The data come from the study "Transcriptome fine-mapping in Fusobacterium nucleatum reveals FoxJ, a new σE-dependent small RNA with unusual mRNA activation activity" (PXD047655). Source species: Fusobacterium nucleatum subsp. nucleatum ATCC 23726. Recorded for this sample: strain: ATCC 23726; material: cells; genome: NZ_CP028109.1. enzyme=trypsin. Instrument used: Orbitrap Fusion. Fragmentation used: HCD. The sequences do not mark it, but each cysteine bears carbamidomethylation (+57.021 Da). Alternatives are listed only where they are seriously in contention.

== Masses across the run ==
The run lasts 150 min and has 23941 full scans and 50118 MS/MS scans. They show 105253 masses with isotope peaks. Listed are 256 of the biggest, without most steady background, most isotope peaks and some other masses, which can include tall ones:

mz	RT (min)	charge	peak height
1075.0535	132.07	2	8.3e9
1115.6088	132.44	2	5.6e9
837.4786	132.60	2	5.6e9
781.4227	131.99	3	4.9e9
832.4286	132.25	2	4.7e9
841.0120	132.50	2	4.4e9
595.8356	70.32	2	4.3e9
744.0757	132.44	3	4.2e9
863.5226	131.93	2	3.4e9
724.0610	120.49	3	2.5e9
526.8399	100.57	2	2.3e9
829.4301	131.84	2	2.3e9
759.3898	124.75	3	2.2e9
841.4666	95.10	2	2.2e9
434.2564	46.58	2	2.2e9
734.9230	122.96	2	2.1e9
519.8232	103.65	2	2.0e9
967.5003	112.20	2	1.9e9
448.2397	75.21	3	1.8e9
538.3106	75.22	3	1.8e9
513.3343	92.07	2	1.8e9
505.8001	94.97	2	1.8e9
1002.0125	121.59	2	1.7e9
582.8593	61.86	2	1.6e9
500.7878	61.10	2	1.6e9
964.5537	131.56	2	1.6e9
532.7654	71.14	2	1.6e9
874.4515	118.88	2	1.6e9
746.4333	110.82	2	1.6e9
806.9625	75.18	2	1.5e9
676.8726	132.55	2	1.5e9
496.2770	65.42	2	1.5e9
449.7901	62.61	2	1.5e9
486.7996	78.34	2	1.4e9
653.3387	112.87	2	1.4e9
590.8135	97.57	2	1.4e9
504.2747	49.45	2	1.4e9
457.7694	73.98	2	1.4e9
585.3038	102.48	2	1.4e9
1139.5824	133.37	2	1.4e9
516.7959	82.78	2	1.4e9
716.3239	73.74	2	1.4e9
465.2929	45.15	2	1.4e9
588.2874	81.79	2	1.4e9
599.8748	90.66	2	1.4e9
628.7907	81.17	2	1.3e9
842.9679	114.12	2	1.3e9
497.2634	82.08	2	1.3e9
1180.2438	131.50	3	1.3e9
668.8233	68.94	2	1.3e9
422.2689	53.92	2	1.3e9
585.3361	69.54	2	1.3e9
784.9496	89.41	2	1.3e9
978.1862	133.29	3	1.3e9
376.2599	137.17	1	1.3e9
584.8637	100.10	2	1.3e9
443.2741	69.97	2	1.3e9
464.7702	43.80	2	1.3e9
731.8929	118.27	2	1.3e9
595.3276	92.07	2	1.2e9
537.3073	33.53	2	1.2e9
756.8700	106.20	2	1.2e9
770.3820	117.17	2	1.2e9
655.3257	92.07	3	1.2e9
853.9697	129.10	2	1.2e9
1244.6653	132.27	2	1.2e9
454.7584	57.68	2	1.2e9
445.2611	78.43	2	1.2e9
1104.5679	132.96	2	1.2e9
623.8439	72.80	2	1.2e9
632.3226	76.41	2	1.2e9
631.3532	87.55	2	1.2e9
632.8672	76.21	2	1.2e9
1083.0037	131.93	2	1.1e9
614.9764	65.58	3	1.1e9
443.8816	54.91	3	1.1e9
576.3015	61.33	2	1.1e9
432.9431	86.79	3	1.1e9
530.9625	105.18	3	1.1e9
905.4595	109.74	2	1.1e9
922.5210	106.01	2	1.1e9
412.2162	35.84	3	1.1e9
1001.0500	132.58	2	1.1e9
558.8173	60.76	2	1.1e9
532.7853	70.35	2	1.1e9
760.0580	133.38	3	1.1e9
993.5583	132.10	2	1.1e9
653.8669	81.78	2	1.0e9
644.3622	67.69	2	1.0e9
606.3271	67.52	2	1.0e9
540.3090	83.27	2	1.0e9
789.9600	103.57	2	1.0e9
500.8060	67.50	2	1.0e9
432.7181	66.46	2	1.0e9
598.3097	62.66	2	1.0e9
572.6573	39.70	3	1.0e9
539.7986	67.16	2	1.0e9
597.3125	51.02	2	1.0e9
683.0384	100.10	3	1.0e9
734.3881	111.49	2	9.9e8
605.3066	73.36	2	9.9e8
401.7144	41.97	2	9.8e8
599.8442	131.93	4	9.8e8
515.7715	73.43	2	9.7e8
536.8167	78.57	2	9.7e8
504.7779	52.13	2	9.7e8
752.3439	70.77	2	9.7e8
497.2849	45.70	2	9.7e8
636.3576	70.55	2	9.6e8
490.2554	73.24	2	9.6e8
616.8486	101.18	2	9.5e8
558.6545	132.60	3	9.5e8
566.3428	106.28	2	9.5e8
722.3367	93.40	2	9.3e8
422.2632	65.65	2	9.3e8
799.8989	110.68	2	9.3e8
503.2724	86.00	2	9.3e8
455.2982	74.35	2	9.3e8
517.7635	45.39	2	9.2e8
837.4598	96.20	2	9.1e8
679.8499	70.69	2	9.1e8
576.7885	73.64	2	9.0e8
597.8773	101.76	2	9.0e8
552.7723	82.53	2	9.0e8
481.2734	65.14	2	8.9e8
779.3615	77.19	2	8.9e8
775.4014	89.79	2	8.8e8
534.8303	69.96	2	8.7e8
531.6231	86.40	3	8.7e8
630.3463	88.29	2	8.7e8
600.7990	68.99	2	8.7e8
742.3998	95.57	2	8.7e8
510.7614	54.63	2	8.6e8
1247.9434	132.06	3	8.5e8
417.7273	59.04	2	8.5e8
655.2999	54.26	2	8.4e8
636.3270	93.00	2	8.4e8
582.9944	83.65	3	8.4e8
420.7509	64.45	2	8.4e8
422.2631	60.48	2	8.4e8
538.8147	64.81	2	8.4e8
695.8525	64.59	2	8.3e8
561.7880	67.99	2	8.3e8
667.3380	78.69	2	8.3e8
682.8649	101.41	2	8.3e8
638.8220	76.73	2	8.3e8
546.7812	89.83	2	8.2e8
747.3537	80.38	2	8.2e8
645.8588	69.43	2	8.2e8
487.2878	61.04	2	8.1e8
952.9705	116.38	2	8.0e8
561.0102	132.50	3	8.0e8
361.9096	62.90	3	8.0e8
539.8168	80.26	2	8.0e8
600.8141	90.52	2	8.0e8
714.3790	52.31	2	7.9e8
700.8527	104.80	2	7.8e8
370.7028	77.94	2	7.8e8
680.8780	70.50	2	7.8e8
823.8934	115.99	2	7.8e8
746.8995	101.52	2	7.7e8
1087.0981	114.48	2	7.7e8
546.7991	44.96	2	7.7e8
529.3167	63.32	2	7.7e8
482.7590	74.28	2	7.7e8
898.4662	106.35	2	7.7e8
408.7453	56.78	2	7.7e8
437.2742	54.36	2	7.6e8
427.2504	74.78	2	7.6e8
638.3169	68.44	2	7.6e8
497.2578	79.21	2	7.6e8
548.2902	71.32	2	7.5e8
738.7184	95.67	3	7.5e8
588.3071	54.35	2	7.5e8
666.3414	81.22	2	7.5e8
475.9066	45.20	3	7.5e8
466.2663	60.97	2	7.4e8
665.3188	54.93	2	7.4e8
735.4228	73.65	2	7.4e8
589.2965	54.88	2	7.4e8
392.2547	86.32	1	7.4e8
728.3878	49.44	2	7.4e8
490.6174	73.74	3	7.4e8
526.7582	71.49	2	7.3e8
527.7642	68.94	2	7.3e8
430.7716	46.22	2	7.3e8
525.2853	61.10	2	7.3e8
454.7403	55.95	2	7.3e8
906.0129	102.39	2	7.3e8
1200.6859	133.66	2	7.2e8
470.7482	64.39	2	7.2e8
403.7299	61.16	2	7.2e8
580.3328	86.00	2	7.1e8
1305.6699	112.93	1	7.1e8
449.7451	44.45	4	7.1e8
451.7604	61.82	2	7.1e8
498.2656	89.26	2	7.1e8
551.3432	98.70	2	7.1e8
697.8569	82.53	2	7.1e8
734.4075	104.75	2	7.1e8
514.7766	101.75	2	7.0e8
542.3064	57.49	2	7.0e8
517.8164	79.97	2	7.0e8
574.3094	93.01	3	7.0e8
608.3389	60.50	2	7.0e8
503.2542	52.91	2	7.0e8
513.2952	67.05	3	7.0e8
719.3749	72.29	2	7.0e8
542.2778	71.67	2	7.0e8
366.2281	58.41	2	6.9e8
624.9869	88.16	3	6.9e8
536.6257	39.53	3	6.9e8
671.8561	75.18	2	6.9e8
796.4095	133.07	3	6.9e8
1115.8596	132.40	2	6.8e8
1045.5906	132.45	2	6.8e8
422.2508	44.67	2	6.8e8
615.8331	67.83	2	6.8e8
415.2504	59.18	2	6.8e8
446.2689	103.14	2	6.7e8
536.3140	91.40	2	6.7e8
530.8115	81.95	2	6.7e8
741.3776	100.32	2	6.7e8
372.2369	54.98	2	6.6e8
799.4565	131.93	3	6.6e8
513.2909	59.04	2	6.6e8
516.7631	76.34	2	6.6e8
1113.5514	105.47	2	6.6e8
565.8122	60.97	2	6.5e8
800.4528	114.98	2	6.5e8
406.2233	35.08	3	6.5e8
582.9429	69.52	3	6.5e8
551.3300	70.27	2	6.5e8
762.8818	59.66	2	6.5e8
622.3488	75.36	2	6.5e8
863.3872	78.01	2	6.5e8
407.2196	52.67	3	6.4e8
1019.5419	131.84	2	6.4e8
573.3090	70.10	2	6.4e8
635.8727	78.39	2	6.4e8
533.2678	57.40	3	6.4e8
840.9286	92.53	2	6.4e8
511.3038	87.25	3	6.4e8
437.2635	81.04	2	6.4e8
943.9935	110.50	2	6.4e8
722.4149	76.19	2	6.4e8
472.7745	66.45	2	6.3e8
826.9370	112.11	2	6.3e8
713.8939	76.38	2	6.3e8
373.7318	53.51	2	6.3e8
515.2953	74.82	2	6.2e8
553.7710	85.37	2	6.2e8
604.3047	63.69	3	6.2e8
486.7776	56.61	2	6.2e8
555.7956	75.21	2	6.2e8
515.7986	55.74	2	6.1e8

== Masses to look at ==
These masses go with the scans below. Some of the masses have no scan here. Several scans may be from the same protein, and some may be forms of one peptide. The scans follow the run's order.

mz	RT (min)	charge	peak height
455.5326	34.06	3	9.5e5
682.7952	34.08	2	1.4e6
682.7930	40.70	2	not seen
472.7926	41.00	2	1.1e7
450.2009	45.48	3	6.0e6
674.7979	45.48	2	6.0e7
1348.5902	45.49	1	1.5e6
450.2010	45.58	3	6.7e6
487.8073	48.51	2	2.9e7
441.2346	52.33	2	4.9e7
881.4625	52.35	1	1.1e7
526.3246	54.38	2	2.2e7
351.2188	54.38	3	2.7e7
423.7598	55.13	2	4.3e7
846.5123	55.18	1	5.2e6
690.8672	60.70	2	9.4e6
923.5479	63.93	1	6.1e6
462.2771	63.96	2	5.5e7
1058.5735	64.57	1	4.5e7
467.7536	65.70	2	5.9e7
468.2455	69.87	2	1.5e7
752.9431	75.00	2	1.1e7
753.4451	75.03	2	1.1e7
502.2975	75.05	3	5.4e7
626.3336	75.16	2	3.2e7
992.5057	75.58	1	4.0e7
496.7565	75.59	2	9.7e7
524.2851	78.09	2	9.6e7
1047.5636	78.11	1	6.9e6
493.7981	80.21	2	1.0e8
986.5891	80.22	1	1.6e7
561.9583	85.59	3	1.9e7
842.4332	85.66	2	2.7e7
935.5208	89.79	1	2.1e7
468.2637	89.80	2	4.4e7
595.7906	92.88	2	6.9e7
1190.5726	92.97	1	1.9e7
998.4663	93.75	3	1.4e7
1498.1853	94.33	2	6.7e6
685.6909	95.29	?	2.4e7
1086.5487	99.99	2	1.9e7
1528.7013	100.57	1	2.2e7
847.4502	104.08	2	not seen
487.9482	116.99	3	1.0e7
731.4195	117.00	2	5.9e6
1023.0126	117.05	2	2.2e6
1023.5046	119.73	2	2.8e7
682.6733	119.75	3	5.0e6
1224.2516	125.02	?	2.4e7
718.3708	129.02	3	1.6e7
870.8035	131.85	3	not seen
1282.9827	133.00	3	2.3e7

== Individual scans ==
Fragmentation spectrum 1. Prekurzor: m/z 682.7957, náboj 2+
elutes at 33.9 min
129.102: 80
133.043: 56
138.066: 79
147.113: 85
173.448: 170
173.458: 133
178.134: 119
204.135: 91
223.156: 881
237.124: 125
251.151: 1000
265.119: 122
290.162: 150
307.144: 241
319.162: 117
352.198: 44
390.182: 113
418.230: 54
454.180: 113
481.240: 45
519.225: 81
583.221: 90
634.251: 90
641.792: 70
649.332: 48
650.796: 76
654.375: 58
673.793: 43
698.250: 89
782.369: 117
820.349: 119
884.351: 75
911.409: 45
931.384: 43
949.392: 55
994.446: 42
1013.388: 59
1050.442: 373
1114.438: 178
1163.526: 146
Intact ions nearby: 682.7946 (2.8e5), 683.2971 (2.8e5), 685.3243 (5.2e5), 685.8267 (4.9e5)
Marked peaks: 147.113: y1, 307.144: y2, 454.180: y3, 583.221: y4, 698.250: y5, 884.351: y7, 1013.388: y8, 1114.438: y9, 251.151: b2, 352.198: b3, 481.240: b4, 782.369: b7, 911.409: b8, 129.102: y1-18, 390.182: y3-64, 519.225: y4-64, 634.251: y5-64, 820.349: y7-64, 949.392: y8-64, 1050.442: y9-64, 1163.526: y10-64, 649.332: b6-18, 994.446: b9-64, 223.156: a2, 650.796: p-64^2+, 673.793: p-18^2+, 133.043: immonium C(cam)
Proposed peptide: HLTESVDEM[+15.9949]CK
Match confidence: almost certain

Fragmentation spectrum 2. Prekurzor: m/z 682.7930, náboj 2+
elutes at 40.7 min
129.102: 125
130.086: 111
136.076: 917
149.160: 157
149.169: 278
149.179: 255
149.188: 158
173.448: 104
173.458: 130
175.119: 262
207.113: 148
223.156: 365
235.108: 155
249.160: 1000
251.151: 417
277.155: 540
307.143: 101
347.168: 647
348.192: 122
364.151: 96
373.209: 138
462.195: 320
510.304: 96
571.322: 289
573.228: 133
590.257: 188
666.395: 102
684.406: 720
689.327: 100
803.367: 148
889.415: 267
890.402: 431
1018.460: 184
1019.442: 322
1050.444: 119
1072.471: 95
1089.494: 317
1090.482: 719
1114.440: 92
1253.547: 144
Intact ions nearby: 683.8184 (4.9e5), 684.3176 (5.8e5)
Same precursor as scan 1, but 7 min later. Shared peaks include that scan's b2, y2 and y9.
Marked peaks: 307.143: y2, 1114.440: y9, 251.151: b2, 129.102: y1-18, 130.086: y1-17, 1050.444: y9-64, 223.156: a2
Proposed peptide: HLTESVDEM[+15.9949]CK
Match confidence: about even
Another precursor seems to contribute: IYAESNVQNGDR (2+, m/z 683.32): 175.119: y1, 277.155: b2, 347.168: y3, 348.192: b3, 889.415: y8, 1018.460: y9, 1089.494: y10

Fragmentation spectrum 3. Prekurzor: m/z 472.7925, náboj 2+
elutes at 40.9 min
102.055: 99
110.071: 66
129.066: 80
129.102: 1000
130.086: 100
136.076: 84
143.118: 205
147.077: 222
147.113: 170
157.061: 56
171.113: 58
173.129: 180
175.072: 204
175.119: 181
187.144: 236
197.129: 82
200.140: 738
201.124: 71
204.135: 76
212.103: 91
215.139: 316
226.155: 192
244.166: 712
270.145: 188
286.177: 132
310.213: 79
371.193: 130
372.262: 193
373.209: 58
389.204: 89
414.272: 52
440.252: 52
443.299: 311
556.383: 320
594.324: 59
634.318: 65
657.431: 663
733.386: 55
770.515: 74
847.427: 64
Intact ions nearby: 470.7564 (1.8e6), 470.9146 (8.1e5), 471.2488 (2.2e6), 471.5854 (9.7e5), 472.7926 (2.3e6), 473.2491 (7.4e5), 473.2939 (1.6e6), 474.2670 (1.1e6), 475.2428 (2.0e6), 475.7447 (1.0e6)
Marked peaks: 147.113: y1, 244.166: y2, 372.262: y3, 443.299: y4, 556.383: y5, 657.431: y6, 770.515: y7, 175.072: b2, 389.204: b4, 129.102: y1-18, 130.086: y1-17, 226.155: y2-18, 157.061: b2-18, 270.145: b3-18, 371.193: b4-18, 147.077: a2, 173.129: SI-28 internal, 187.144: IT-28 internal, 197.129: IT-18 internal, 200.140: AK internal, 201.124: SI internal, 215.139: IT internal, 286.177: TIA internal, 414.272: TIAK internal
Proposed peptide: SSITIAKPK
Match confidence: almost certain

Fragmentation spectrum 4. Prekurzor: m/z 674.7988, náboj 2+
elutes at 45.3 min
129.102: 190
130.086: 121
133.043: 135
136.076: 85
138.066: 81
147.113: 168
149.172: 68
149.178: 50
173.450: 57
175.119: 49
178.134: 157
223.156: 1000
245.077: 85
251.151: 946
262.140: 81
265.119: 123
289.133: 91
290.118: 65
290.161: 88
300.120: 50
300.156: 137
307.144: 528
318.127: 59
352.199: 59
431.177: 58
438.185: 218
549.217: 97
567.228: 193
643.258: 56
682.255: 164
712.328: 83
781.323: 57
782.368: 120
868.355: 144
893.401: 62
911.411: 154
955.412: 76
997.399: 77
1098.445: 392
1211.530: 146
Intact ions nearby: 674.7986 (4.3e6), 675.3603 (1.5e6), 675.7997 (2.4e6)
Relative to scan 1, this peptide measures about 15.99 Da lighter. Recurring here: scan 1's b2, b3, b7, b8, y1 and y2. Shifted by that mass: that scan's y3 to 438.185, y4 to 567.228, y5 to 682.255, y7 to 868.355, y8 to 997.399.
Marked peaks: 147.113: y1, 307.144: y2, 438.185: y3, 567.228: y4, 682.255: y5, 781.323: y6, 868.355: y7, 997.399: y8, 1098.445: y9, 1211.530: y10, 251.151: b2, 352.199: b3, 782.368: b7, 911.411: b8, 129.102: y1-18, 130.086: y1-17, 289.133: y2-18, 290.118: y2-17, 549.217: y4-18, 893.401: b8-18, 223.156: a2, 245.077: DE internal, 431.177: ESVD internal, 133.043: immonium C(cam)
Proposed peptide: HLTESVDEMCK
Match confidence: almost certain

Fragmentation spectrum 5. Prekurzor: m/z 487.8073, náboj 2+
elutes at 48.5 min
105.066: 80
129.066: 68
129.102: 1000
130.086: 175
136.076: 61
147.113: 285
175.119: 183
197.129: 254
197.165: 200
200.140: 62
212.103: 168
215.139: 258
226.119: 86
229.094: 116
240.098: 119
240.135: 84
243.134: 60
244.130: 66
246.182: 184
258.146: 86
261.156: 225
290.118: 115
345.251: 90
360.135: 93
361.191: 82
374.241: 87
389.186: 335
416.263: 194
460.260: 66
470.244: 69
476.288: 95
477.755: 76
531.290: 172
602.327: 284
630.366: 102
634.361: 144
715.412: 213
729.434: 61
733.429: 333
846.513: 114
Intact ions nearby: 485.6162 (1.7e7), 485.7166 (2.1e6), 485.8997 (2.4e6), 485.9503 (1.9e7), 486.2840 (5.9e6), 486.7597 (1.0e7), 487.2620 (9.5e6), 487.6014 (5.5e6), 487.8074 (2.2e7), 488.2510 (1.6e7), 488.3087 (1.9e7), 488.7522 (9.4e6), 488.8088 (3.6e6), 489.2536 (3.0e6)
Marked peaks: 147.113: y1, 246.182: y2, 345.251: y3, 476.288: y4, 634.361: y6, 733.429: y7, 846.513: y8, 630.366: b6, 729.434: b7, 129.102: y1-18, 130.086: y1-17, 715.412: y7-18, 240.135: VSA-18 internal, 258.146: VSA internal, 290.118: SAM internal, 389.186: VSAM internal
Proposed peptide: KIVSAMVVK
Match confidence: almost certain

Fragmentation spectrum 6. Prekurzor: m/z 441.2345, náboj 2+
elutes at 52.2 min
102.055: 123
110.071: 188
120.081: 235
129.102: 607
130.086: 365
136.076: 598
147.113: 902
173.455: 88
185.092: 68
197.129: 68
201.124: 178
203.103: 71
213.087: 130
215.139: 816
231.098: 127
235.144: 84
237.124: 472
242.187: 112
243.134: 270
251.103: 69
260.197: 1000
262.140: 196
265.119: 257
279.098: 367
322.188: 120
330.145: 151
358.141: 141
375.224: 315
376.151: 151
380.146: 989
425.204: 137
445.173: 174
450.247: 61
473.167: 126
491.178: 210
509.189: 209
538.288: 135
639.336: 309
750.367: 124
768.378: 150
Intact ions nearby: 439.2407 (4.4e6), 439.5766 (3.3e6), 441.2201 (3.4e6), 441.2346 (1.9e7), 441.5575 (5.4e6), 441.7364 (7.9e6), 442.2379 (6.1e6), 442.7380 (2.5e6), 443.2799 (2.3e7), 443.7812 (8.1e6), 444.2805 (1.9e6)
Marked peaks: 147.113: y1, 260.197: y2, 375.224: y3, 538.288: y4, 639.336: y5, 768.378: y6, 243.134: b2, 129.102: y1-18, 130.086: y1-17, 242.187: y2-18, 750.367: y6-18, 215.139: a2, 203.103: ET-28 internal, 213.087: ET-18 internal, 231.098: ET internal, 237.124: TY-28 internal, 251.103: YD-28 internal, 265.119: TY internal, 279.098: YD internal, 380.146: TYD internal, 509.189: ETYD internal, 102.055: immonium E, 136.076: immonium Y
Proposed peptide: IETYDIK
Match confidence: almost certain

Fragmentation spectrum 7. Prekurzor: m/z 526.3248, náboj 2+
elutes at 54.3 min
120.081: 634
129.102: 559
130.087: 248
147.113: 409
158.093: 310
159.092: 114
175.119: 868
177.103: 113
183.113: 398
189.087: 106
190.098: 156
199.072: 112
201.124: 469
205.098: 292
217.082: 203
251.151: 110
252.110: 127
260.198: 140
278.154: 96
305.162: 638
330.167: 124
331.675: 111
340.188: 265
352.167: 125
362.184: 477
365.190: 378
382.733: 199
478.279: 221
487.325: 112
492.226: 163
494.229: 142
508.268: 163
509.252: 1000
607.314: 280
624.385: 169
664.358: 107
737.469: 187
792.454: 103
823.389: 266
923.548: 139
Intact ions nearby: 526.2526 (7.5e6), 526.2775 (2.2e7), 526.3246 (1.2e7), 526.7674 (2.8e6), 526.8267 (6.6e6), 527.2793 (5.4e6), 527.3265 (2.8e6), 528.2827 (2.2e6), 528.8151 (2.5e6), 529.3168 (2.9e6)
Marked peaks: 147.113: y1, 260.198: y2, 487.325: y4, 624.385: y5, 737.469: y6, 923.548: y7, 340.188: b5^2+, 792.454: b6, 129.102: y1-18, 130.087: y1-17, 331.675: b5-17^2+, 159.092: immonium W
Proposed peptide: KWLHNIIK
Match confidence: almost certain

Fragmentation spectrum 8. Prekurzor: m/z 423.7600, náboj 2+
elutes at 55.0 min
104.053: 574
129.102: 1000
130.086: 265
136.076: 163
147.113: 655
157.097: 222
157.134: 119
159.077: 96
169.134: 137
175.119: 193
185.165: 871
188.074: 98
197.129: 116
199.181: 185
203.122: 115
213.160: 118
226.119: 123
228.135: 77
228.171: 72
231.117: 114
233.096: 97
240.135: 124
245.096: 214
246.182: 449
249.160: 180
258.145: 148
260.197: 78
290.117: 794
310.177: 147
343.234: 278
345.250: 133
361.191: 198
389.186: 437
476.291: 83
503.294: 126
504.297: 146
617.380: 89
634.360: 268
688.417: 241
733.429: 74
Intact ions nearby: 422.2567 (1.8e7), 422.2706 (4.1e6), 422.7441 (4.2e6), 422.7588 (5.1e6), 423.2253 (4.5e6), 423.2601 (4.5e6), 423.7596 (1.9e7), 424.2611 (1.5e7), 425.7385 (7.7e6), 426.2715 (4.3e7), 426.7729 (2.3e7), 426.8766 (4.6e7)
Relative to scan 5, this peptide measures about 128.09 Da lighter. Shared peaks include that scan's y1, y2, y3, y4, y6 and y7.
Marked peaks: 147.113: y1, 246.182: y2, 345.250: y3, 476.291: y4, 634.360: y6, 733.429: y7, 213.160: b2, 129.102: y1-18, 130.086: y1-17, 228.171: y2-18, 185.165: a2, 240.135: VSA-18 internal, 258.145: VSA internal, 290.117: SAM internal, 389.186: VSAM internal, 104.053: immonium M
Proposed peptide: IVSAMVVK
Match confidence: almost certain

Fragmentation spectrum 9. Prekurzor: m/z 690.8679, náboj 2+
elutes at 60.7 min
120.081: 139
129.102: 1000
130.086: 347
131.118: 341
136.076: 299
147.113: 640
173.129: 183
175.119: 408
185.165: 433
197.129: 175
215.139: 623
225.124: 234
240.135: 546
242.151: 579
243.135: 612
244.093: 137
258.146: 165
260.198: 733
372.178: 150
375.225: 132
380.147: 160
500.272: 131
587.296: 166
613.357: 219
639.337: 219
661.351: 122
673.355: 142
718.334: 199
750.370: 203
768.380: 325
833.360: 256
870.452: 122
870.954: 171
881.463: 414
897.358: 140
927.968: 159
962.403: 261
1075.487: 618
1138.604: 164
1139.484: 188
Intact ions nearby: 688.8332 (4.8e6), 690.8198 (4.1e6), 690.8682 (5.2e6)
Relative to scan 6, this peptide measures about 499.27 Da heavier. Shared peaks include that scan's b2, y1, y2, y3, y5 and y6.
Marked peaks: 147.113: y1, 260.198: y2, 375.225: y3, 639.337: y5, 768.380: y6, 881.463: y7, 1138.604: y9, 243.135: b2, 372.178: b3, 500.272: b4, 613.357: b5, 129.102: y1-18, 130.086: y1-17, 750.370: y6-18, 225.124: b2-18, 215.139: a2, 240.135: EK-18 internal, 258.146: EK internal, 380.147: TYD internal, 136.076: immonium Y
Proposed peptide: LEEKIETYDIK
Match confidence: almost certain

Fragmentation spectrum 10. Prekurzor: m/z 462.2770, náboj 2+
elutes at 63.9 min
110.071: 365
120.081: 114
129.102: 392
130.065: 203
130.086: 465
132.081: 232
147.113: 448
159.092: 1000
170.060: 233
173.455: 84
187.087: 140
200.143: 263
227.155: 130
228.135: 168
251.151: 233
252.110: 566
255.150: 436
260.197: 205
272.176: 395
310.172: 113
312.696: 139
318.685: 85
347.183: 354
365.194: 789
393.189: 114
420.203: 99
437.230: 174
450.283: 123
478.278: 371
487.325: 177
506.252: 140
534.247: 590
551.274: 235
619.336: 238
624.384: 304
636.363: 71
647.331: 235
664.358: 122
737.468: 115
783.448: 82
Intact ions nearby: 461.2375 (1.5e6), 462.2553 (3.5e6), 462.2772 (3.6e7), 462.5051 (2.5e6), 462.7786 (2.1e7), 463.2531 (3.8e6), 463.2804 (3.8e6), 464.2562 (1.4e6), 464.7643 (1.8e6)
Against scan 7, the neutral mass is about 128.10 Da lighter. The peaks in common include scan 7's y1, y2, y4, y5 and y6. Shifted by that mass: scan 7's b6 to 664.358 (b5 here).
Marked peaks: 147.113: y1, 260.197: y2, 487.325: y4, 624.384: y5, 312.696: y5^2+, 737.468: y6, 437.230: b3, 551.274: b4, 664.358: b5, 129.102: y1-18, 130.086: y1-17, 534.247: b4-17, 647.331: b5-17, 272.176: a2, 636.363: a5, 228.135: NI internal, 251.151: LH internal, 252.110: HN internal, 365.194: LHN internal, 478.278: LHNI internal, 110.071: immonium H, 159.092: immonium W
Proposed peptide: WLHNIIK
Match confidence: almost certain

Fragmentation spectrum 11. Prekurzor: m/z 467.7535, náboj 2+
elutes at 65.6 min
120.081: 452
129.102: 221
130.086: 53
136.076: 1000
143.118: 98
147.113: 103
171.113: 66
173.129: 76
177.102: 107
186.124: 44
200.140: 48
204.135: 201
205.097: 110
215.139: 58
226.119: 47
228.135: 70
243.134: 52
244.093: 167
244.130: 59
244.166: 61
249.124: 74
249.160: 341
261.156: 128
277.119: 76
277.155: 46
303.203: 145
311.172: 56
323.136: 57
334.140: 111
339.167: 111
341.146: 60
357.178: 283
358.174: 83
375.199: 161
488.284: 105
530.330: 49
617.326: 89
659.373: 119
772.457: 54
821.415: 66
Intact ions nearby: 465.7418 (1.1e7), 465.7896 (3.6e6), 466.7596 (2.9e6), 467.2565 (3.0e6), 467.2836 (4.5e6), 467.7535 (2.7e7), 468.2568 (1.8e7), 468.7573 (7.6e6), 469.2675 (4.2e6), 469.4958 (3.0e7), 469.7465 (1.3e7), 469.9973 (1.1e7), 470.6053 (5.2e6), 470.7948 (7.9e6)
Marked peaks: 147.113: y1, 261.156: y2, 375.199: y3, 488.284: y4, 617.326: y5, 821.415: y7, 171.113: b2, 129.102: y1-18, 130.086: y1-17, 244.130: y2-17, 358.174: y3-17, 143.118: a2, 334.140: GFE internal, 339.167: EIN-18 internal, 357.178: EIN internal, 120.081: immonium F
Proposed peptide: LGFEINNK
Match confidence: almost certain

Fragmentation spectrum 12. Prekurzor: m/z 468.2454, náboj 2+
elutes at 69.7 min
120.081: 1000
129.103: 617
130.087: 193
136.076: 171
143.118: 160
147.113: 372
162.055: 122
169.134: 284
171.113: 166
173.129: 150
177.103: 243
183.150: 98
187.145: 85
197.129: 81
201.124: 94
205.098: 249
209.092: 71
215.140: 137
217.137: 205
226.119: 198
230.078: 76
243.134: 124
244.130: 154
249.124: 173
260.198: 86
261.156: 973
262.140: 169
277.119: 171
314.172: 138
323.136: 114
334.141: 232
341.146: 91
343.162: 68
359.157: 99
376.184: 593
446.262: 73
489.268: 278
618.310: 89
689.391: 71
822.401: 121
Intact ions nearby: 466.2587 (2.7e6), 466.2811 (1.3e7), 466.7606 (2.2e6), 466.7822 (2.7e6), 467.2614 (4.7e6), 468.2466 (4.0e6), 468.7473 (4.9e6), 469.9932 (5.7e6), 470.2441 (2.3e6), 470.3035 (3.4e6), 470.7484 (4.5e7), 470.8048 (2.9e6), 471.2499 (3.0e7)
Against scan 11, this peptide measures about 0.98 Da heavier. Shared peaks include scan 11's b2, y1 and y2. Shifted by that mass: scan 11's y3 to 376.184, y4 to 489.268, y5 to 618.310, y7 to 822.401.
Marked peaks: 147.113: y1, 261.156: y2, 376.184: y3, 489.268: y4, 618.310: y5, 822.401: y7, 171.113: b2, 129.103: y1-18, 130.087: y1-17, 244.130: y2-17, 359.157: y3-17, 143.118: a2, 177.103: GF-28 internal, 205.098: GF internal, 215.140: EI-28 internal, 230.078: N[+0.9840]N internal, 243.134: EI internal, 249.124: FE-28 internal, 277.119: FE internal, 334.141: GFE internal, 343.162: IN[+0.9840]N internal, 120.081: immonium F
Proposed peptide: LGFEIN[+0.9840]NK
Match confidence: about even
Lower-ranked matches: LGFEINN[+0.9840]K (about even)
The fragments leave the site open.

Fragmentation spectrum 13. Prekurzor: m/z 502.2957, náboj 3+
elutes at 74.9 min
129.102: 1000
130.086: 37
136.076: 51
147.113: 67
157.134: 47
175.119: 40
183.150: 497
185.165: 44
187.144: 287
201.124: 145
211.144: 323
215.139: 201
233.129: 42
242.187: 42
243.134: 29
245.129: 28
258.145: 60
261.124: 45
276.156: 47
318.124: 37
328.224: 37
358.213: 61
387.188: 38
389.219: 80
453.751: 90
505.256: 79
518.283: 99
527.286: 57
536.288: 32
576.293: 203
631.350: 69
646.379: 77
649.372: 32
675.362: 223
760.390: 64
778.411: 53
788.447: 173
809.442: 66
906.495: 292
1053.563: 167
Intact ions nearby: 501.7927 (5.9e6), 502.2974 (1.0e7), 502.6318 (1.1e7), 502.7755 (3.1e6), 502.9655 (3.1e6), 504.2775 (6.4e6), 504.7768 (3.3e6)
Marked peaks: 147.113: y1, 276.156: y2, 518.283: y4, 646.379: y5, 809.442: y6, 906.495: y7, 453.751: y7^2+, 1053.563: y8, 527.286: y8^2+, 242.187: b2, 129.102: y1-18, 130.086: y1-17, 258.145: y2-18, 387.188: y3-18, 358.213: PIF internal, 389.219: PYK internal, 536.288: FPYK internal, 631.350: PYKLE internal, 760.390: PYKLEE internal, 136.076: immonium Y
Proposed peptide: LKPIFPYKLEEK
Match confidence: almost certain
Another precursor seems to contribute: TLIVAGLCR (2+, m/z 501.79): 175.119: y1, 215.139: b2, 328.224: b3, 505.256: y4, 576.293: y5, 675.362: y6, 788.447: y7

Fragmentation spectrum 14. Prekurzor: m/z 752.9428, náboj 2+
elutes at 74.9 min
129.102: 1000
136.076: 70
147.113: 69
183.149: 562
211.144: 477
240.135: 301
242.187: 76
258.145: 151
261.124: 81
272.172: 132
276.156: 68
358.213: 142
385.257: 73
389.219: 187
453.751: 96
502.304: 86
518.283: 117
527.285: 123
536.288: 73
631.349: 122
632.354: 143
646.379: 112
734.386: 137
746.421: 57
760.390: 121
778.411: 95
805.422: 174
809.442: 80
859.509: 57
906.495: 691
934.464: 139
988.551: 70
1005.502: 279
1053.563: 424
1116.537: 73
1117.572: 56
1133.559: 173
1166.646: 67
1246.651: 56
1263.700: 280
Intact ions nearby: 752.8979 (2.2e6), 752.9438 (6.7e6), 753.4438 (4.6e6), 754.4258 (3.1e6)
The same neutral mass as scan 13, in a different charge state and at about the same time. The peaks in common include scan 13's y2, y4, y5, y6, y7, y7^2+, y8 and y8^2+.
Marked peaks: 147.113: y1, 276.156: y2, 518.283: y4, 646.379: y5, 809.442: y6, 906.495: y7, 453.751: y7^2+, 1053.563: y8, 527.285: y8^2+, 1166.646: y9, 1263.700: y10, 632.354: y10^2+, 242.187: b2, 859.509: b7, 129.102: y1-18, 258.145: y2-18, 358.213: PIF internal, 389.219: PYK internal, 502.304: PYKL internal, 536.288: FPYK internal, 631.349: PYKLE internal, 746.421: PIFPYK internal, 760.390: PYKLEE internal, 136.076: immonium Y
Proposed peptide: LKPIFPYKLEEK
Match confidence: almost certain
Another precursor seems to contribute: GTVIQAEAGYEIPR (2+, m/z 752.40): 272.172: y2, 385.257: y3, 734.386: y6, 805.422: y7, 934.464: y8, 1005.502: y9, 1133.559: y10, 1246.651: y11

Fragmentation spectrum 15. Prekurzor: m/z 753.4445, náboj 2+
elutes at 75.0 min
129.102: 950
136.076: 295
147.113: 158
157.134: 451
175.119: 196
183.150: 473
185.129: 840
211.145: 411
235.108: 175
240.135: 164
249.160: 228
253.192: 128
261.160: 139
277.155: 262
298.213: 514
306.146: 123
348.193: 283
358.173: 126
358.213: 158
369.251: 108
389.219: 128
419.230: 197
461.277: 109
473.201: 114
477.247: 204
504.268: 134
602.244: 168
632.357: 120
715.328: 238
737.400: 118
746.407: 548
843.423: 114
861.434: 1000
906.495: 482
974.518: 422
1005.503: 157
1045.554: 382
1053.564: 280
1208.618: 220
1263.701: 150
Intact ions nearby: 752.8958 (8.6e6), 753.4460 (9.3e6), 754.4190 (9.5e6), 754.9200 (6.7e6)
Marked peaks: 147.113: y1, 906.495: y7, 1053.564: y8, 1263.701: y10, 632.357: y10^2+, 129.102: y1-18, 136.076: immonium Y
Proposed peptide: LKPIFPYKLEEK via the M+1 peak
Match confidence: more likely than not

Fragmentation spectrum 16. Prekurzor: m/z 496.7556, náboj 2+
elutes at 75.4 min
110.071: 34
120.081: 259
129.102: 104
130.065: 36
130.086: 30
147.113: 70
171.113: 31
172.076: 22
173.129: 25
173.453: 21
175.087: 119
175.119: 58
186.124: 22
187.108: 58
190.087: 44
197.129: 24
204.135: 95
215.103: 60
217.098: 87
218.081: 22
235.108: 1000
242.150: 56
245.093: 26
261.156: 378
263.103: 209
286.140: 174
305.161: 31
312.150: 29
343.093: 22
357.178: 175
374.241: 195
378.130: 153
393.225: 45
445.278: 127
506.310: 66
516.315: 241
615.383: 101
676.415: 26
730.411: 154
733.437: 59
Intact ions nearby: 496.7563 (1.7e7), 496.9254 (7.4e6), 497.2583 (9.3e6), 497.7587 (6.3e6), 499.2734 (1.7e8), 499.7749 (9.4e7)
Marked peaks: 147.113: y1, 204.135: y2, 261.156: y3, 374.241: y4, 445.278: y5, 516.315: y6, 615.383: y7, 730.411: y8, 263.103: b2, 378.130: b3, 129.102: y1-18, 130.086: y1-17, 186.124: y2-18, 187.108: y2-17, 245.093: b2-18, 235.108: a2, 171.113: VA internal, 215.103: DV internal, 242.150: VAA internal, 286.140: DVA internal, 357.178: DVAA internal, 120.081: immonium F
Proposed peptide: DFDVAAIGGK
Match confidence: almost certain
Another precursor seems to contribute: KDGHANMGGILAFR (3+, m/z 496.26): 175.119: y1, 393.225: y3, 506.310: y4, 676.415: y6, 733.437: y7

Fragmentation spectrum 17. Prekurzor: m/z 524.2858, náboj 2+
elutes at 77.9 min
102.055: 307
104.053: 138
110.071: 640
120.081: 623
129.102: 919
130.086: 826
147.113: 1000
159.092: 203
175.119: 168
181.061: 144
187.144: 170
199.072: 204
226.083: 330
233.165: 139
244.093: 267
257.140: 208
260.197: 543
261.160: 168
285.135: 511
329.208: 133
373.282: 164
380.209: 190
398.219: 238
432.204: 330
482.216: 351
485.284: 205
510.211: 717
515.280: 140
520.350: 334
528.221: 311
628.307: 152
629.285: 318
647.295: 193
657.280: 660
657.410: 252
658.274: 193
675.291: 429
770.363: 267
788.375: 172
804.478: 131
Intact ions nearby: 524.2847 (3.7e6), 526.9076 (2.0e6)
Marked peaks: 147.113: y1, 260.197: y2, 373.282: y3, 520.350: y4, 657.410: y5, 329.208: y5^2+, 804.478: y6, 244.093: b2, 528.221: b4, 675.291: b5, 788.375: b6, 129.102: y1-18, 130.086: y1-17, 226.083: b2-18, 510.211: b4-18, 657.280: b5-18, 770.363: b6-18, 102.055: a1, 647.295: a5, 515.280: p-18^2+, 233.165: FI-28 internal, 257.140: FH-28 internal, 261.160: FI internal, 285.135: FH internal, 398.219: HFI internal, 432.204: FHF internal, 110.071: immonium H, 120.081: immonium F
Proposed peptide: ENFHFILK
Match confidence: almost certain

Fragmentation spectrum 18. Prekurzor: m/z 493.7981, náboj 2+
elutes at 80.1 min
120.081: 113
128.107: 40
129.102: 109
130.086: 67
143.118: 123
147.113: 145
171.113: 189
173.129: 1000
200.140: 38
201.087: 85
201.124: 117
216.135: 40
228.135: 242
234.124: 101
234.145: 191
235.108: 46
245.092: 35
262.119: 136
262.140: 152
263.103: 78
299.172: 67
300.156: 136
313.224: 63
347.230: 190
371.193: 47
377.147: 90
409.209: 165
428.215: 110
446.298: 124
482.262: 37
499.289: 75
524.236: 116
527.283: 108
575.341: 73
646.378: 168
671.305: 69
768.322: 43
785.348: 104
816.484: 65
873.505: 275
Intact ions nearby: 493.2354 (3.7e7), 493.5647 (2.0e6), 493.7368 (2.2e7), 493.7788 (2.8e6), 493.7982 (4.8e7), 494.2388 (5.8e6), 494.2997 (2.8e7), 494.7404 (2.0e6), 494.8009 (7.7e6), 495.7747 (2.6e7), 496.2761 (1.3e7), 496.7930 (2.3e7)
Marked peaks: 147.113: y1, 234.145: y2, 347.230: y3, 446.298: y4, 575.341: y5, 646.378: y6, 816.484: y8, 873.505: y9, 171.113: b2, 228.135: b3, 129.102: y1-18, 130.086: y1-17, 216.135: y2-18, 143.118: a2, 200.140: a3, 299.172: GGLA internal, 300.156: AEV internal, 371.193: GLAE internal
Proposed peptide: IGGLAEVLSK
Match confidence: almost certain
Another precursor seems to contribute: SLNFDFDK (2+, m/z 493.24): 201.124: b2, 262.140: y2, 409.209: y3, 524.236: y4, 671.305: y5, 785.348: y6

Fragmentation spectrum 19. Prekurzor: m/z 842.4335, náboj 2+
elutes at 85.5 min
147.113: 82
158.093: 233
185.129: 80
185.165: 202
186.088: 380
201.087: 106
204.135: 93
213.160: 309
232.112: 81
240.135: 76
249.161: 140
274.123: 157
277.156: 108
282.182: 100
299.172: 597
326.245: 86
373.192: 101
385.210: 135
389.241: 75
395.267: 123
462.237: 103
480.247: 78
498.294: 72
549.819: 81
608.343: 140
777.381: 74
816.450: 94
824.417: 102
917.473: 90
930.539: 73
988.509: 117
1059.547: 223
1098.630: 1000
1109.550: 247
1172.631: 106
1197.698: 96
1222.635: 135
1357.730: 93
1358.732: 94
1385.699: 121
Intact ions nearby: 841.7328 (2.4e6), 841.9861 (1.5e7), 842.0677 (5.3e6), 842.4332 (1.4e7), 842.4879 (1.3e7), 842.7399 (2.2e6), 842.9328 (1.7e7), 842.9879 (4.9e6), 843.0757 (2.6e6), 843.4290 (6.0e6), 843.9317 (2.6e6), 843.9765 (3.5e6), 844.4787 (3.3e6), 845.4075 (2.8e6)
Marked peaks: 147.113: y1, 204.135: y2, 480.247: y4, 608.343: y5, 824.417: y7, 1109.550: y10, 1222.635: y11, 1385.699: y12, 186.088: b2, 299.172: b3, 462.237: b4, 158.093: a2
Proposed peptide: NAIYLGEVTDKFEGK
Match confidence: almost certain
Another precursor seems to contribute: VIICVPAGITQVEKR (2+, m/z 841.99): 213.160: b2, 326.245: b3, 930.539: y8, 1098.630: y10, 1197.698: y11, 1357.730: y12

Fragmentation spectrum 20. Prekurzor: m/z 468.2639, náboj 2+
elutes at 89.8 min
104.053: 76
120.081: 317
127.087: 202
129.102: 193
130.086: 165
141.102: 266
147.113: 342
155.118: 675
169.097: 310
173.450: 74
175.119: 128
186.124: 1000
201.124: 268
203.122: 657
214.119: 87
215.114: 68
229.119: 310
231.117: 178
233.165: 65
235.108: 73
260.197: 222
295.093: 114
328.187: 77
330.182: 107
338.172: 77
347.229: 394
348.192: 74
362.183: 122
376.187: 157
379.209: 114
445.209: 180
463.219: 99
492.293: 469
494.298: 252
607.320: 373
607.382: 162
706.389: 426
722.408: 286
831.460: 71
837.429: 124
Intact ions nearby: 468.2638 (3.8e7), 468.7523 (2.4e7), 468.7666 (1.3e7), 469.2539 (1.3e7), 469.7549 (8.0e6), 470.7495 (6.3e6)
Marked peaks: 147.113: y1, 260.197: y2, 347.229: y3, 494.298: y4, 607.382: y5, 722.408: y6, 214.119: b2, 129.102: y1-18, 130.086: y1-17, 186.124: a2, 328.187: VDL internal, 330.182: LFS-18 internal, 348.192: LFS internal, 376.187: DLF internal, 463.219: DLFS internal, 120.081: immonium F
Proposed peptide: NVDLFSLK
Match confidence: almost certain

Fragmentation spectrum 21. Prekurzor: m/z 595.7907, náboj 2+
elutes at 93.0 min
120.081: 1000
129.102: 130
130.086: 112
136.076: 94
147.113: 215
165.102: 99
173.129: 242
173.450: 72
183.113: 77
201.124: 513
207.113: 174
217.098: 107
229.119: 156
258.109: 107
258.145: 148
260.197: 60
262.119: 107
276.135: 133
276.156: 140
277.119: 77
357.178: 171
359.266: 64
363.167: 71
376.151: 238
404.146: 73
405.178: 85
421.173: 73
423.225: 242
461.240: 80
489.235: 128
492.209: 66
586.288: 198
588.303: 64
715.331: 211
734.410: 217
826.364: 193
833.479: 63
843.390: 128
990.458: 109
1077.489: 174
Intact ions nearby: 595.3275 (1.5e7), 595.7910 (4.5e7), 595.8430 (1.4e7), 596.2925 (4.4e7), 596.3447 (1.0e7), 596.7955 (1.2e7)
Marked peaks: 147.113: y1, 276.156: y2, 423.225: y3, 586.288: y4, 715.331: y5, 843.390: y6, 990.458: y7, 1077.489: y8, 201.124: b2, 129.102: y1-18, 130.086: y1-17, 258.145: y2-18, 826.364: y6-17, 183.113: b2-18, 173.129: a2, 258.109: QE internal, 276.135: FQ internal, 277.119: FE internal, 363.167: SFQ internal, 405.178: FQE internal, 421.173: QEY internal, 492.209: SFQE internal, 120.081: immonium F, 136.076: immonium Y
Proposed peptide: LSFQEYFEK
Match confidence: almost certain

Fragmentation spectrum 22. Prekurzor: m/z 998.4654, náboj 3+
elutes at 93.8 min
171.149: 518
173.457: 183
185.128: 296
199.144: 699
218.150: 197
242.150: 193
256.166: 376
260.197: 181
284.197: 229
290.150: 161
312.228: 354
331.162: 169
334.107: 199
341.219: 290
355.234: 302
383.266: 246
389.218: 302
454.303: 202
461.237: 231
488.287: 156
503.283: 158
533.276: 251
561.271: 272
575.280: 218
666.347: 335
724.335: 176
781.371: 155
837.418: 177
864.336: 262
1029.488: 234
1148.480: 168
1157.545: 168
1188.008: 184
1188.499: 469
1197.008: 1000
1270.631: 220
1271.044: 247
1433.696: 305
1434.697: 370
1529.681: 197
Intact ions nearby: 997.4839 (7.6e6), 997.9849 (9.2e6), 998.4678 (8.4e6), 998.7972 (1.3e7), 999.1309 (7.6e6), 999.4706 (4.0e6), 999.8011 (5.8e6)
Marked peaks: 218.150: y2, 461.237: y5, 575.280: y6, 561.271: y10^2+, 1529.681: y13, 1148.480: y20^2+, 1197.008: y21^2+, 199.144: b2, 312.228: b3, 383.266: b4, 454.303: b5, 1188.008: y21-18^2+, 1188.499: y21-17^2+, 171.149: a2, 185.128: IA internal, 256.166: IAA internal, 284.197: VIA internal, 290.150: AAF internal, 355.234: VIAA internal
Proposed peptide: VVIAAFPGTNSEYDMYNRFNENGGEAK
Match confidence: highly likely
Another precursor seems to contribute: KSDMVYLQTFDYNELK (2+, m/z 997.48): 260.197: y2, 331.162: b3, 503.283: y4, 666.347: y5, 724.335: b6, 781.371: y6, 837.418: b7, 1029.488: y8, 1157.545: y9, 1270.631: y10, 1433.696: y11

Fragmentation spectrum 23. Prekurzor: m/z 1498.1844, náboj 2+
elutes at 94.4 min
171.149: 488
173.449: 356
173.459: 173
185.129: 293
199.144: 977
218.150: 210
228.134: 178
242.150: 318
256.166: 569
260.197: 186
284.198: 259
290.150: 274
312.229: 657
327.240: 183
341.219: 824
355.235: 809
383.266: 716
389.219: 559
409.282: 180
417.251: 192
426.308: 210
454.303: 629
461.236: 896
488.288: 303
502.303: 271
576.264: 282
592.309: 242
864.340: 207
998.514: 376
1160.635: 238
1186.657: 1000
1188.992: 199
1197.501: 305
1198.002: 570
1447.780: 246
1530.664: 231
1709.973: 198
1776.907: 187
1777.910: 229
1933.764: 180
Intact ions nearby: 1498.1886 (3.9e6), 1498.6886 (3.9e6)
Marked peaks: 218.150: y2, 461.236: y5, 576.264: y6, 1530.664: y13, 1197.501: y21^2+, 199.144: b2, 312.229: b3, 383.266: b4, 454.303: b5, 1188.992: y21-17^2+, 171.149: a2, 426.308: a5, 256.166: IAA internal, 284.198: VIA internal, 290.150: AAF internal, 355.235: VIAA internal, 1198.002: y21^2+ isotope
Proposed peptide: VVIAAFPGTNSEYDMYNRFNEN[+0.9840]GGEAK via the M+1 peak
Match confidence: highly likely

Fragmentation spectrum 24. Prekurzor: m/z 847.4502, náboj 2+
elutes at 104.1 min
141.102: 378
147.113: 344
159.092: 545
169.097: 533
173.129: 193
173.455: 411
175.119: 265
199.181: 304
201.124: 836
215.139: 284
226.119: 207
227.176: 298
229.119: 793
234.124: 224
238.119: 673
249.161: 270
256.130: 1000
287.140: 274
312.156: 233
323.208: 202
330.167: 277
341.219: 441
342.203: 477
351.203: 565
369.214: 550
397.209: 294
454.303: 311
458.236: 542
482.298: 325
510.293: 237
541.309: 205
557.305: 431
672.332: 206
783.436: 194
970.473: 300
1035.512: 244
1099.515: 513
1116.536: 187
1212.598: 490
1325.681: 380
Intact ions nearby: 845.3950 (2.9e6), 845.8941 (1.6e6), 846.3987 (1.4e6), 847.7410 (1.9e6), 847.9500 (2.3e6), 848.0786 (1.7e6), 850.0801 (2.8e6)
Marked peaks: 147.113: y1, 397.209: y3, 510.293: y4, 970.473: y8, 1099.515: y9, 1212.598: y10, 1325.681: y11, 169.097: b2, 256.130: b3, 369.214: b4, 482.298: b5, 238.119: b3-18, 351.203: b4-18, 141.102: a2, 341.219: a4, 454.303: a5, 173.129: SI-28 internal, 199.181: IL-28 internal, 201.124: SI internal, 227.176: IL internal, 312.156: ELS-18 internal, 330.167: ELS internal
Proposed peptide: PASILIETTEELSYK
Match confidence: almost certain

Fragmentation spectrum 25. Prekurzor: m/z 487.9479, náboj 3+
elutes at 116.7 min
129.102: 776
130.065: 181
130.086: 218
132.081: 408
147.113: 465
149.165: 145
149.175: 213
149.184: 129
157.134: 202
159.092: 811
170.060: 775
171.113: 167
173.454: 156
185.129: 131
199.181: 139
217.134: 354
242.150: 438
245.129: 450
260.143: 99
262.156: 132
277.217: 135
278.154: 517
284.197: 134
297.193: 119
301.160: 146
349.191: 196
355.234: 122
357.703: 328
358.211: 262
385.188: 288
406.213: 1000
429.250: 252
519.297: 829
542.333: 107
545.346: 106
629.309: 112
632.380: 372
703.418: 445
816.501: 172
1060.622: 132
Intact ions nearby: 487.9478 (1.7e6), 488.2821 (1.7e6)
Marked peaks: 147.113: y1, 278.154: y2, 349.191: y3, 406.213: y4, 519.297: y5, 632.380: y6, 703.418: y7, 816.501: y8, 1060.622: y10, 129.102: y1-18, 130.086: y1-17, 260.143: y2-18, 385.188: b3-17, 629.309: b5-17, 157.134: LA-28 internal, 171.113: LG internal, 185.129: LA internal, 217.134: PF-28 internal, 242.150: LGA internal, 245.129: PF internal, 284.197: LLG internal, 355.234: ALLG internal, 358.211: PFL internal, 429.250: PFLA internal, 542.333: PFLAL internal, 159.092: immonium W
Proposed peptide: WSKPFLALLGAMK
Match confidence: almost certain

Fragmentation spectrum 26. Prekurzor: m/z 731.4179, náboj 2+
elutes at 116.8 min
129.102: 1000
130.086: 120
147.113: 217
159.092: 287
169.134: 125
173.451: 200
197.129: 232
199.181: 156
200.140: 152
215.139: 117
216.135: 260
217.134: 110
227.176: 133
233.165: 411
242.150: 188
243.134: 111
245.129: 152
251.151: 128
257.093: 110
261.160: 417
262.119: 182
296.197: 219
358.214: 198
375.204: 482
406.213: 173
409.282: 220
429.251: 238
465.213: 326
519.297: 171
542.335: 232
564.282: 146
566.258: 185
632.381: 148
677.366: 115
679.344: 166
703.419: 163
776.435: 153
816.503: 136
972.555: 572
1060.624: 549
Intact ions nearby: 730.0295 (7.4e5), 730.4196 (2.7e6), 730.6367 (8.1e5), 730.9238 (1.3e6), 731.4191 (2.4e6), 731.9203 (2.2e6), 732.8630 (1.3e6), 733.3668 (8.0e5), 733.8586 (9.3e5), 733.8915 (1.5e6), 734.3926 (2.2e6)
Same neutral mass as scan 25, at another charge and at about the same time. The peaks in common include that scan's y1, y4, y5, y6, y7, y8 and y10.
Marked peaks: 147.113: y1, 406.213: y4, 519.297: y5, 632.381: y6, 703.419: y7, 816.503: y8, 1060.624: y10, 129.102: y1-18, 130.086: y1-17, 242.150: LGA internal, 358.214: PFL internal, 429.251: PFLA internal, 542.335: PFLAL internal, 159.092: immonium W
Proposed peptide: WSKPFLALLGAMK
Match confidence: almost certain
Another precursor seems to contribute: LFNLPVVLVCGTK (2+, m/z 730.42): 261.160: b2, 375.204: b3, 465.213: y4, 564.282: y5, 677.366: y6, 776.435: y7, 972.555: y9

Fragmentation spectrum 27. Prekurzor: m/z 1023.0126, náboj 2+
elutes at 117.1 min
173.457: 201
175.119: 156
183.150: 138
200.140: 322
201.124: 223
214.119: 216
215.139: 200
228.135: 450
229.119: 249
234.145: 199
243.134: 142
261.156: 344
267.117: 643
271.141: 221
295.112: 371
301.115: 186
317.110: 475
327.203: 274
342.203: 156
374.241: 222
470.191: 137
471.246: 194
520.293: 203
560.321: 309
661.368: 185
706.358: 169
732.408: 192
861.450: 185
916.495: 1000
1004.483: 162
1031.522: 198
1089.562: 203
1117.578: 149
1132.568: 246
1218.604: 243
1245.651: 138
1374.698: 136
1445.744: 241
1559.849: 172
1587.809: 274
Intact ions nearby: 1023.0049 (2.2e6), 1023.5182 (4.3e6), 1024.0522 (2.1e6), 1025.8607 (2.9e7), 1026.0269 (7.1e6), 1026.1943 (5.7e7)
Marked peaks: 261.156: y2, 374.241: y3, 560.321: y4, 661.368: y5, 732.408: y6, 861.450: y7, 1089.562: y9, 1218.604: y10, 1445.744: y12, 214.119: b2, 271.141: b3, 470.191: b5-17, 301.115: NGE internal, 471.246: LEEV internal
Proposed peptide: VNGESINLEEVEATWLNK
Match confidence: almost certain

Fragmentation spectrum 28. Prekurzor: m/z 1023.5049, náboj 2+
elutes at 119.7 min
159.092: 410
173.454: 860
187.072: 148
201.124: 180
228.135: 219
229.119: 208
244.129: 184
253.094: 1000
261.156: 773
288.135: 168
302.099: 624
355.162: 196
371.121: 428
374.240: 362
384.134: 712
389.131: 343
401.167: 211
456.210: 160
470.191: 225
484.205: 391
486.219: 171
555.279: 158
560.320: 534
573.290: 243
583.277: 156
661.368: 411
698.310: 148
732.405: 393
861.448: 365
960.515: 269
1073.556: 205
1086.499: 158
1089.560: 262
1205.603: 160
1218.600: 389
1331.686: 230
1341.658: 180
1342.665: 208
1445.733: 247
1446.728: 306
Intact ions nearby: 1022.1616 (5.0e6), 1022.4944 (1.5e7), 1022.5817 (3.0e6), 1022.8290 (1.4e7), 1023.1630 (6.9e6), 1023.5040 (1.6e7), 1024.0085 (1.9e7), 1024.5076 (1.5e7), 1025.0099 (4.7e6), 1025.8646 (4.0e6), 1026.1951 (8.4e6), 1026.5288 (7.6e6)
Against scan 27, the neutral mass is about 0.98 Da heavier. The peaks in common include that scan's y3, y4, y5, y6, y7, y9, y10 and y12.
Marked peaks: 261.156: y2, 374.240: y3, 560.320: y4, 661.368: y5, 732.405: y6, 861.448: y7, 960.515: y8, 1089.560: y9, 1218.600: y10, 1331.686: y11, 1445.733: y12, 401.167: b4, 1086.499: b10, 470.191: b5-18, 583.277: b6-18, 244.129: a3, 187.072: GE internal, 201.124: SI internal, 228.135: IN internal, 229.119: EV internal, 288.135: TW internal, 302.099: N[+0.9840]GE internal, 389.131: N[+0.9840]GES internal, 486.219: NLEE internal, 159.092: immonium W, 1446.728: y12 isotope
Proposed peptide: VN[+0.9840]GESINLEEVEATWLNK
Match confidence: almost certain

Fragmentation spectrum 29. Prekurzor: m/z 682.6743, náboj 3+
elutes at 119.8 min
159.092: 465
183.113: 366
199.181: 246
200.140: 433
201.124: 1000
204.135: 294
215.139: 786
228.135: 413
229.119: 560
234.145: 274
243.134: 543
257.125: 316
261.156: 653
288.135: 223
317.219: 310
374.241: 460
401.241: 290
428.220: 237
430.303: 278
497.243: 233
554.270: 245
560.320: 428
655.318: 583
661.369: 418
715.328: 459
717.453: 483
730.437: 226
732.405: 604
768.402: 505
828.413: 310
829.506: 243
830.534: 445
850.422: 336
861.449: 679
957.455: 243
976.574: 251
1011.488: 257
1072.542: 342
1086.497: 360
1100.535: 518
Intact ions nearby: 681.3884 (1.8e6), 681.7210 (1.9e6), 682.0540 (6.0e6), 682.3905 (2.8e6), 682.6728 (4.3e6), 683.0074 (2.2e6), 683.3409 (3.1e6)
The same neutral mass as scan 28, at another charge and at about the same time. Shared peaks include scan 28's b10, y2, y3, y4, y5, y6 and y7.
Marked peaks: 261.156: y2, 374.241: y3, 560.320: y4, 661.369: y5, 732.405: y6, 861.449: y7, 715.328: b7, 828.413: b8, 957.455: b9, 1086.497: b10, 1072.542: y9-17, 159.092: immonium W
Proposed peptide: VN[+0.9840]GESINLEEVEATWLNK
Match confidence: more likely than not
Lower-ranked matches: VNGESIN[+0.9840]LEEVEATWLNK (less likely)
The fragments leave the site open.

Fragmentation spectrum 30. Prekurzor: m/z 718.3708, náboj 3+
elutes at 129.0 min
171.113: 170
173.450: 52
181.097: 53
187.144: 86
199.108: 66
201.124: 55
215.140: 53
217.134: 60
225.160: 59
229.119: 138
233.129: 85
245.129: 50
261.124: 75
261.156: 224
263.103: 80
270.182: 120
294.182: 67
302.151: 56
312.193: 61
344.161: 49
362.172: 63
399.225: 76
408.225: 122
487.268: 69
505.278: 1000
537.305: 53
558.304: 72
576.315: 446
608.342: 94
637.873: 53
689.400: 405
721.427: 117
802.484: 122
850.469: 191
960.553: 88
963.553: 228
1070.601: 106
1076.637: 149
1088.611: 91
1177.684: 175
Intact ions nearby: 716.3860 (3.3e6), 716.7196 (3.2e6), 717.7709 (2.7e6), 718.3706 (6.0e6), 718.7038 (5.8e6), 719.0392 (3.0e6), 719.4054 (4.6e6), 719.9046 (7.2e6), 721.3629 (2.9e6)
Marked peaks: 261.156: y3, 408.225: y4, 505.278: y5, 576.315: y6, 689.400: y7, 802.484: y8, 960.553: y10, 1088.611: y12, 171.113: b2, 270.182: b3, 399.225: b4, 1070.601: y12-18, 187.144: TI-28 internal, 201.124: VE-28 internal, 215.140: TI internal, 217.134: PF-28 internal, 229.119: VE internal, 245.129: PF internal, 263.103: FD internal, 302.151: PFG internal
Proposed peptide: GLVEMFDSSVGAGTILAPFGGK
Match confidence: almost certain

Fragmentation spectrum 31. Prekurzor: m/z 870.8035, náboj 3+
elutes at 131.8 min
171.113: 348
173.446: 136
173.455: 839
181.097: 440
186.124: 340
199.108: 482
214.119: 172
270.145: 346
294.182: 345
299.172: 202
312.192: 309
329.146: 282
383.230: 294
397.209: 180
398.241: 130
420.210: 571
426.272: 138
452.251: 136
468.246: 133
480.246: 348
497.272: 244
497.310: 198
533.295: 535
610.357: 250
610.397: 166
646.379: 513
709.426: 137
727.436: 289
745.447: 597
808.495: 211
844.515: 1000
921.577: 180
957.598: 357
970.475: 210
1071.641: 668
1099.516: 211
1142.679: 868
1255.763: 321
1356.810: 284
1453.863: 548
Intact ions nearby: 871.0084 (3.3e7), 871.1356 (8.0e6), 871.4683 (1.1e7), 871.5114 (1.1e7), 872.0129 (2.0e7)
Compared with scan 24, the neutral mass is about 916.50 Da heavier. Shared peaks include scan 24's y3, y8 and y9.
Marked peaks: 397.209: y3, 199.108: y3^2+, 970.475: y8, 1099.516: y9, 214.119: b2, 329.146: b3, 186.124: a2
Proposed peptide: NVDLFSLKPASILIETTEELSYK
Match confidence: about even

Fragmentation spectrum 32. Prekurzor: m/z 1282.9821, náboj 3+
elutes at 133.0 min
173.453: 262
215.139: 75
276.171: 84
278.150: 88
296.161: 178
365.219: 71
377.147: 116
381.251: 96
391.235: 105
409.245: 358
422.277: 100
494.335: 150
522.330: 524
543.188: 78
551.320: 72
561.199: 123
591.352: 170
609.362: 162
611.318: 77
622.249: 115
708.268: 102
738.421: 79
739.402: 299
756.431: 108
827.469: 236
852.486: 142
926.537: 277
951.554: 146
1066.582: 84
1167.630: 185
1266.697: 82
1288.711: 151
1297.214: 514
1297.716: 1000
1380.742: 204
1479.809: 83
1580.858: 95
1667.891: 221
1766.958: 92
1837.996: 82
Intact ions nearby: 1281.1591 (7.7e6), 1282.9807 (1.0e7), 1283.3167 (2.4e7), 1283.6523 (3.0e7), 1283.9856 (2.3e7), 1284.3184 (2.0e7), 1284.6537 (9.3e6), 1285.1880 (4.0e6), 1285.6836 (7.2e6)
Marked peaks: 422.277: y3, 551.320: y4, 739.402: y6, 852.486: y7, 951.554: y8, 1066.582: y9, 1167.630: y10, 1266.697: y11, 1380.742: y12, 1479.809: y13, 1580.858: y14, 1667.891: y15, 1766.958: y16, 1837.996: y17, 1297.214: y24^2+, 1288.711: y24-17^2+, 561.199: b6-18, 708.268: b7-18, 278.150: PPT-18 internal, 296.161: PPT internal, 377.147: FND internal, 409.245: PPTL internal, 522.330: PPTLI internal, 609.362: PPTLIS internal, 1297.716: y24^2+ isotope
Proposed peptide: DSMSGTFNDISVPPTLISFAVSTVNVTDVISTEFKK
Match confidence: highly likely

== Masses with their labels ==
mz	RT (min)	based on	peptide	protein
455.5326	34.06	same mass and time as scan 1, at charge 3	HLTESVDEM[+15.9949]CK	purL
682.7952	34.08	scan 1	HLTESVDEM[+15.9949]CK	purL
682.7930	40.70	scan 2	HLTESVDEM[+15.9949]CK (uncertain)	purL, if the peptide is right
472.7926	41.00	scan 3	SSITIAKPK	purL
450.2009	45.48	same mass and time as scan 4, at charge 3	HLTESVDEMCK	purL
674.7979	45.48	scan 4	HLTESVDEMCK	purL
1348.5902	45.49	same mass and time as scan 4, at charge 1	HLTESVDEMCK	purL
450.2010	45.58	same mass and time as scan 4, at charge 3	HLTESVDEMCK	purL
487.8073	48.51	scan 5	KIVSAMVVK	purL
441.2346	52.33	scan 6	IETYDIK	purL
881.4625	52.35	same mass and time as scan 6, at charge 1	IETYDIK	purL
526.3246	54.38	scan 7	KWLHNIIK	purL
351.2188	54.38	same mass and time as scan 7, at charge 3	KWLHNIIK	purL
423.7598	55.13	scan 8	IVSAMVVK	purL
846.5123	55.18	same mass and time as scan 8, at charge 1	IVSAMVVK	purL
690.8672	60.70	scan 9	LEEKIETYDIK	purL
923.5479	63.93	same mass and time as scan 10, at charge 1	WLHNIIK	purL
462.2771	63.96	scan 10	WLHNIIK	purL
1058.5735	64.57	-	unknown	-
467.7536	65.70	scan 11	LGFEINNK	purL
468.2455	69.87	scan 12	LGFEIN[+0.9840]NK (site uncertain)	purL
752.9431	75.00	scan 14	LKPIFPYKLEEK	purL
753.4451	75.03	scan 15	LKPIFPYKLEEK via the M+1 peak (uncertain)	purL, if the peptide is right
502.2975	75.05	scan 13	LKPIFPYKLEEK	purL
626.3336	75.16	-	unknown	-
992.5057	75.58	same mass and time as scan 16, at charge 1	DFDVAAIGGK	purL
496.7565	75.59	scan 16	DFDVAAIGGK	purL
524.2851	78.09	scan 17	ENFHFILK	purL
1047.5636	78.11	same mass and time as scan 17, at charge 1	ENFHFILK	purL
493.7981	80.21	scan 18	IGGLAEVLSK	purL
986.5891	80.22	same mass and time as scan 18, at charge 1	IGGLAEVLSK	purL
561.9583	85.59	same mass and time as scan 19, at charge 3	NAIYLGEVTDKFEGK	purL
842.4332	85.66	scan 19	NAIYLGEVTDKFEGK	purL
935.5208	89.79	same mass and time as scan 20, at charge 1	NVDLFSLK	purL
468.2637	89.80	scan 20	NVDLFSLK	purL
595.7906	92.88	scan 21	LSFQEYFEK	purL
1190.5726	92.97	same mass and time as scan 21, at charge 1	LSFQEYFEK	purL
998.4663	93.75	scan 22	VVIAAFPGTNSEYDMYNRFNENGGEAK	purL
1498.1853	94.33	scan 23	VVIAAFPGTNSEYDMYNRFNEN[+0.9840]GGEAK via the M+1 peak	purL
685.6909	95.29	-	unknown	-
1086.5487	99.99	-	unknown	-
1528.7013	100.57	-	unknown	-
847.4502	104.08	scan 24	PASILIETTEELSYK	purL
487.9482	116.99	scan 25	WSKPFLALLGAMK	purL
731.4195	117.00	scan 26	WSKPFLALLGAMK	purL
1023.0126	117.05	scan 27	VNGESINLEEVEATWLNK	purL
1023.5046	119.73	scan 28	VN[+0.9840]GESINLEEVEATWLNK	purL
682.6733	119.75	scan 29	VN[+0.9840]GESINLEEVEATWLNK (site uncertain)	purL
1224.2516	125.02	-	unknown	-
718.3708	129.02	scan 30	GLVEMFDSSVGAGTILAPFGGK	purL
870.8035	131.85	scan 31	NVDLFSLKPASILIETTEELSYK (uncertain)	purL, if the peptide is right
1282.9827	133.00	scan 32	DSMSGTFNDISVPPTLISFAVSTVNVTDVISTEFKK	purL

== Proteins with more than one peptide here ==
- Scans 1, 3, 4, 5, 6, 7, 8, 9, 10, 11, 12, 13, 14, 16, 17, 18, 19, 20, 21, 22, 23, 24, 25, 26, 27, 28, 29, 30 and 32: 22 peptides of Phosphoribosylformylglycinamidine synthase (purL, D5RA32). These scans cover residues 644-651, 659-680, 746-754, 762-774, 778-823, 849-856, 862-880, 887-969, 980-1015 and 1026-1036 of its 1249 residues. Scans 2, 15 and 31 may belong here too.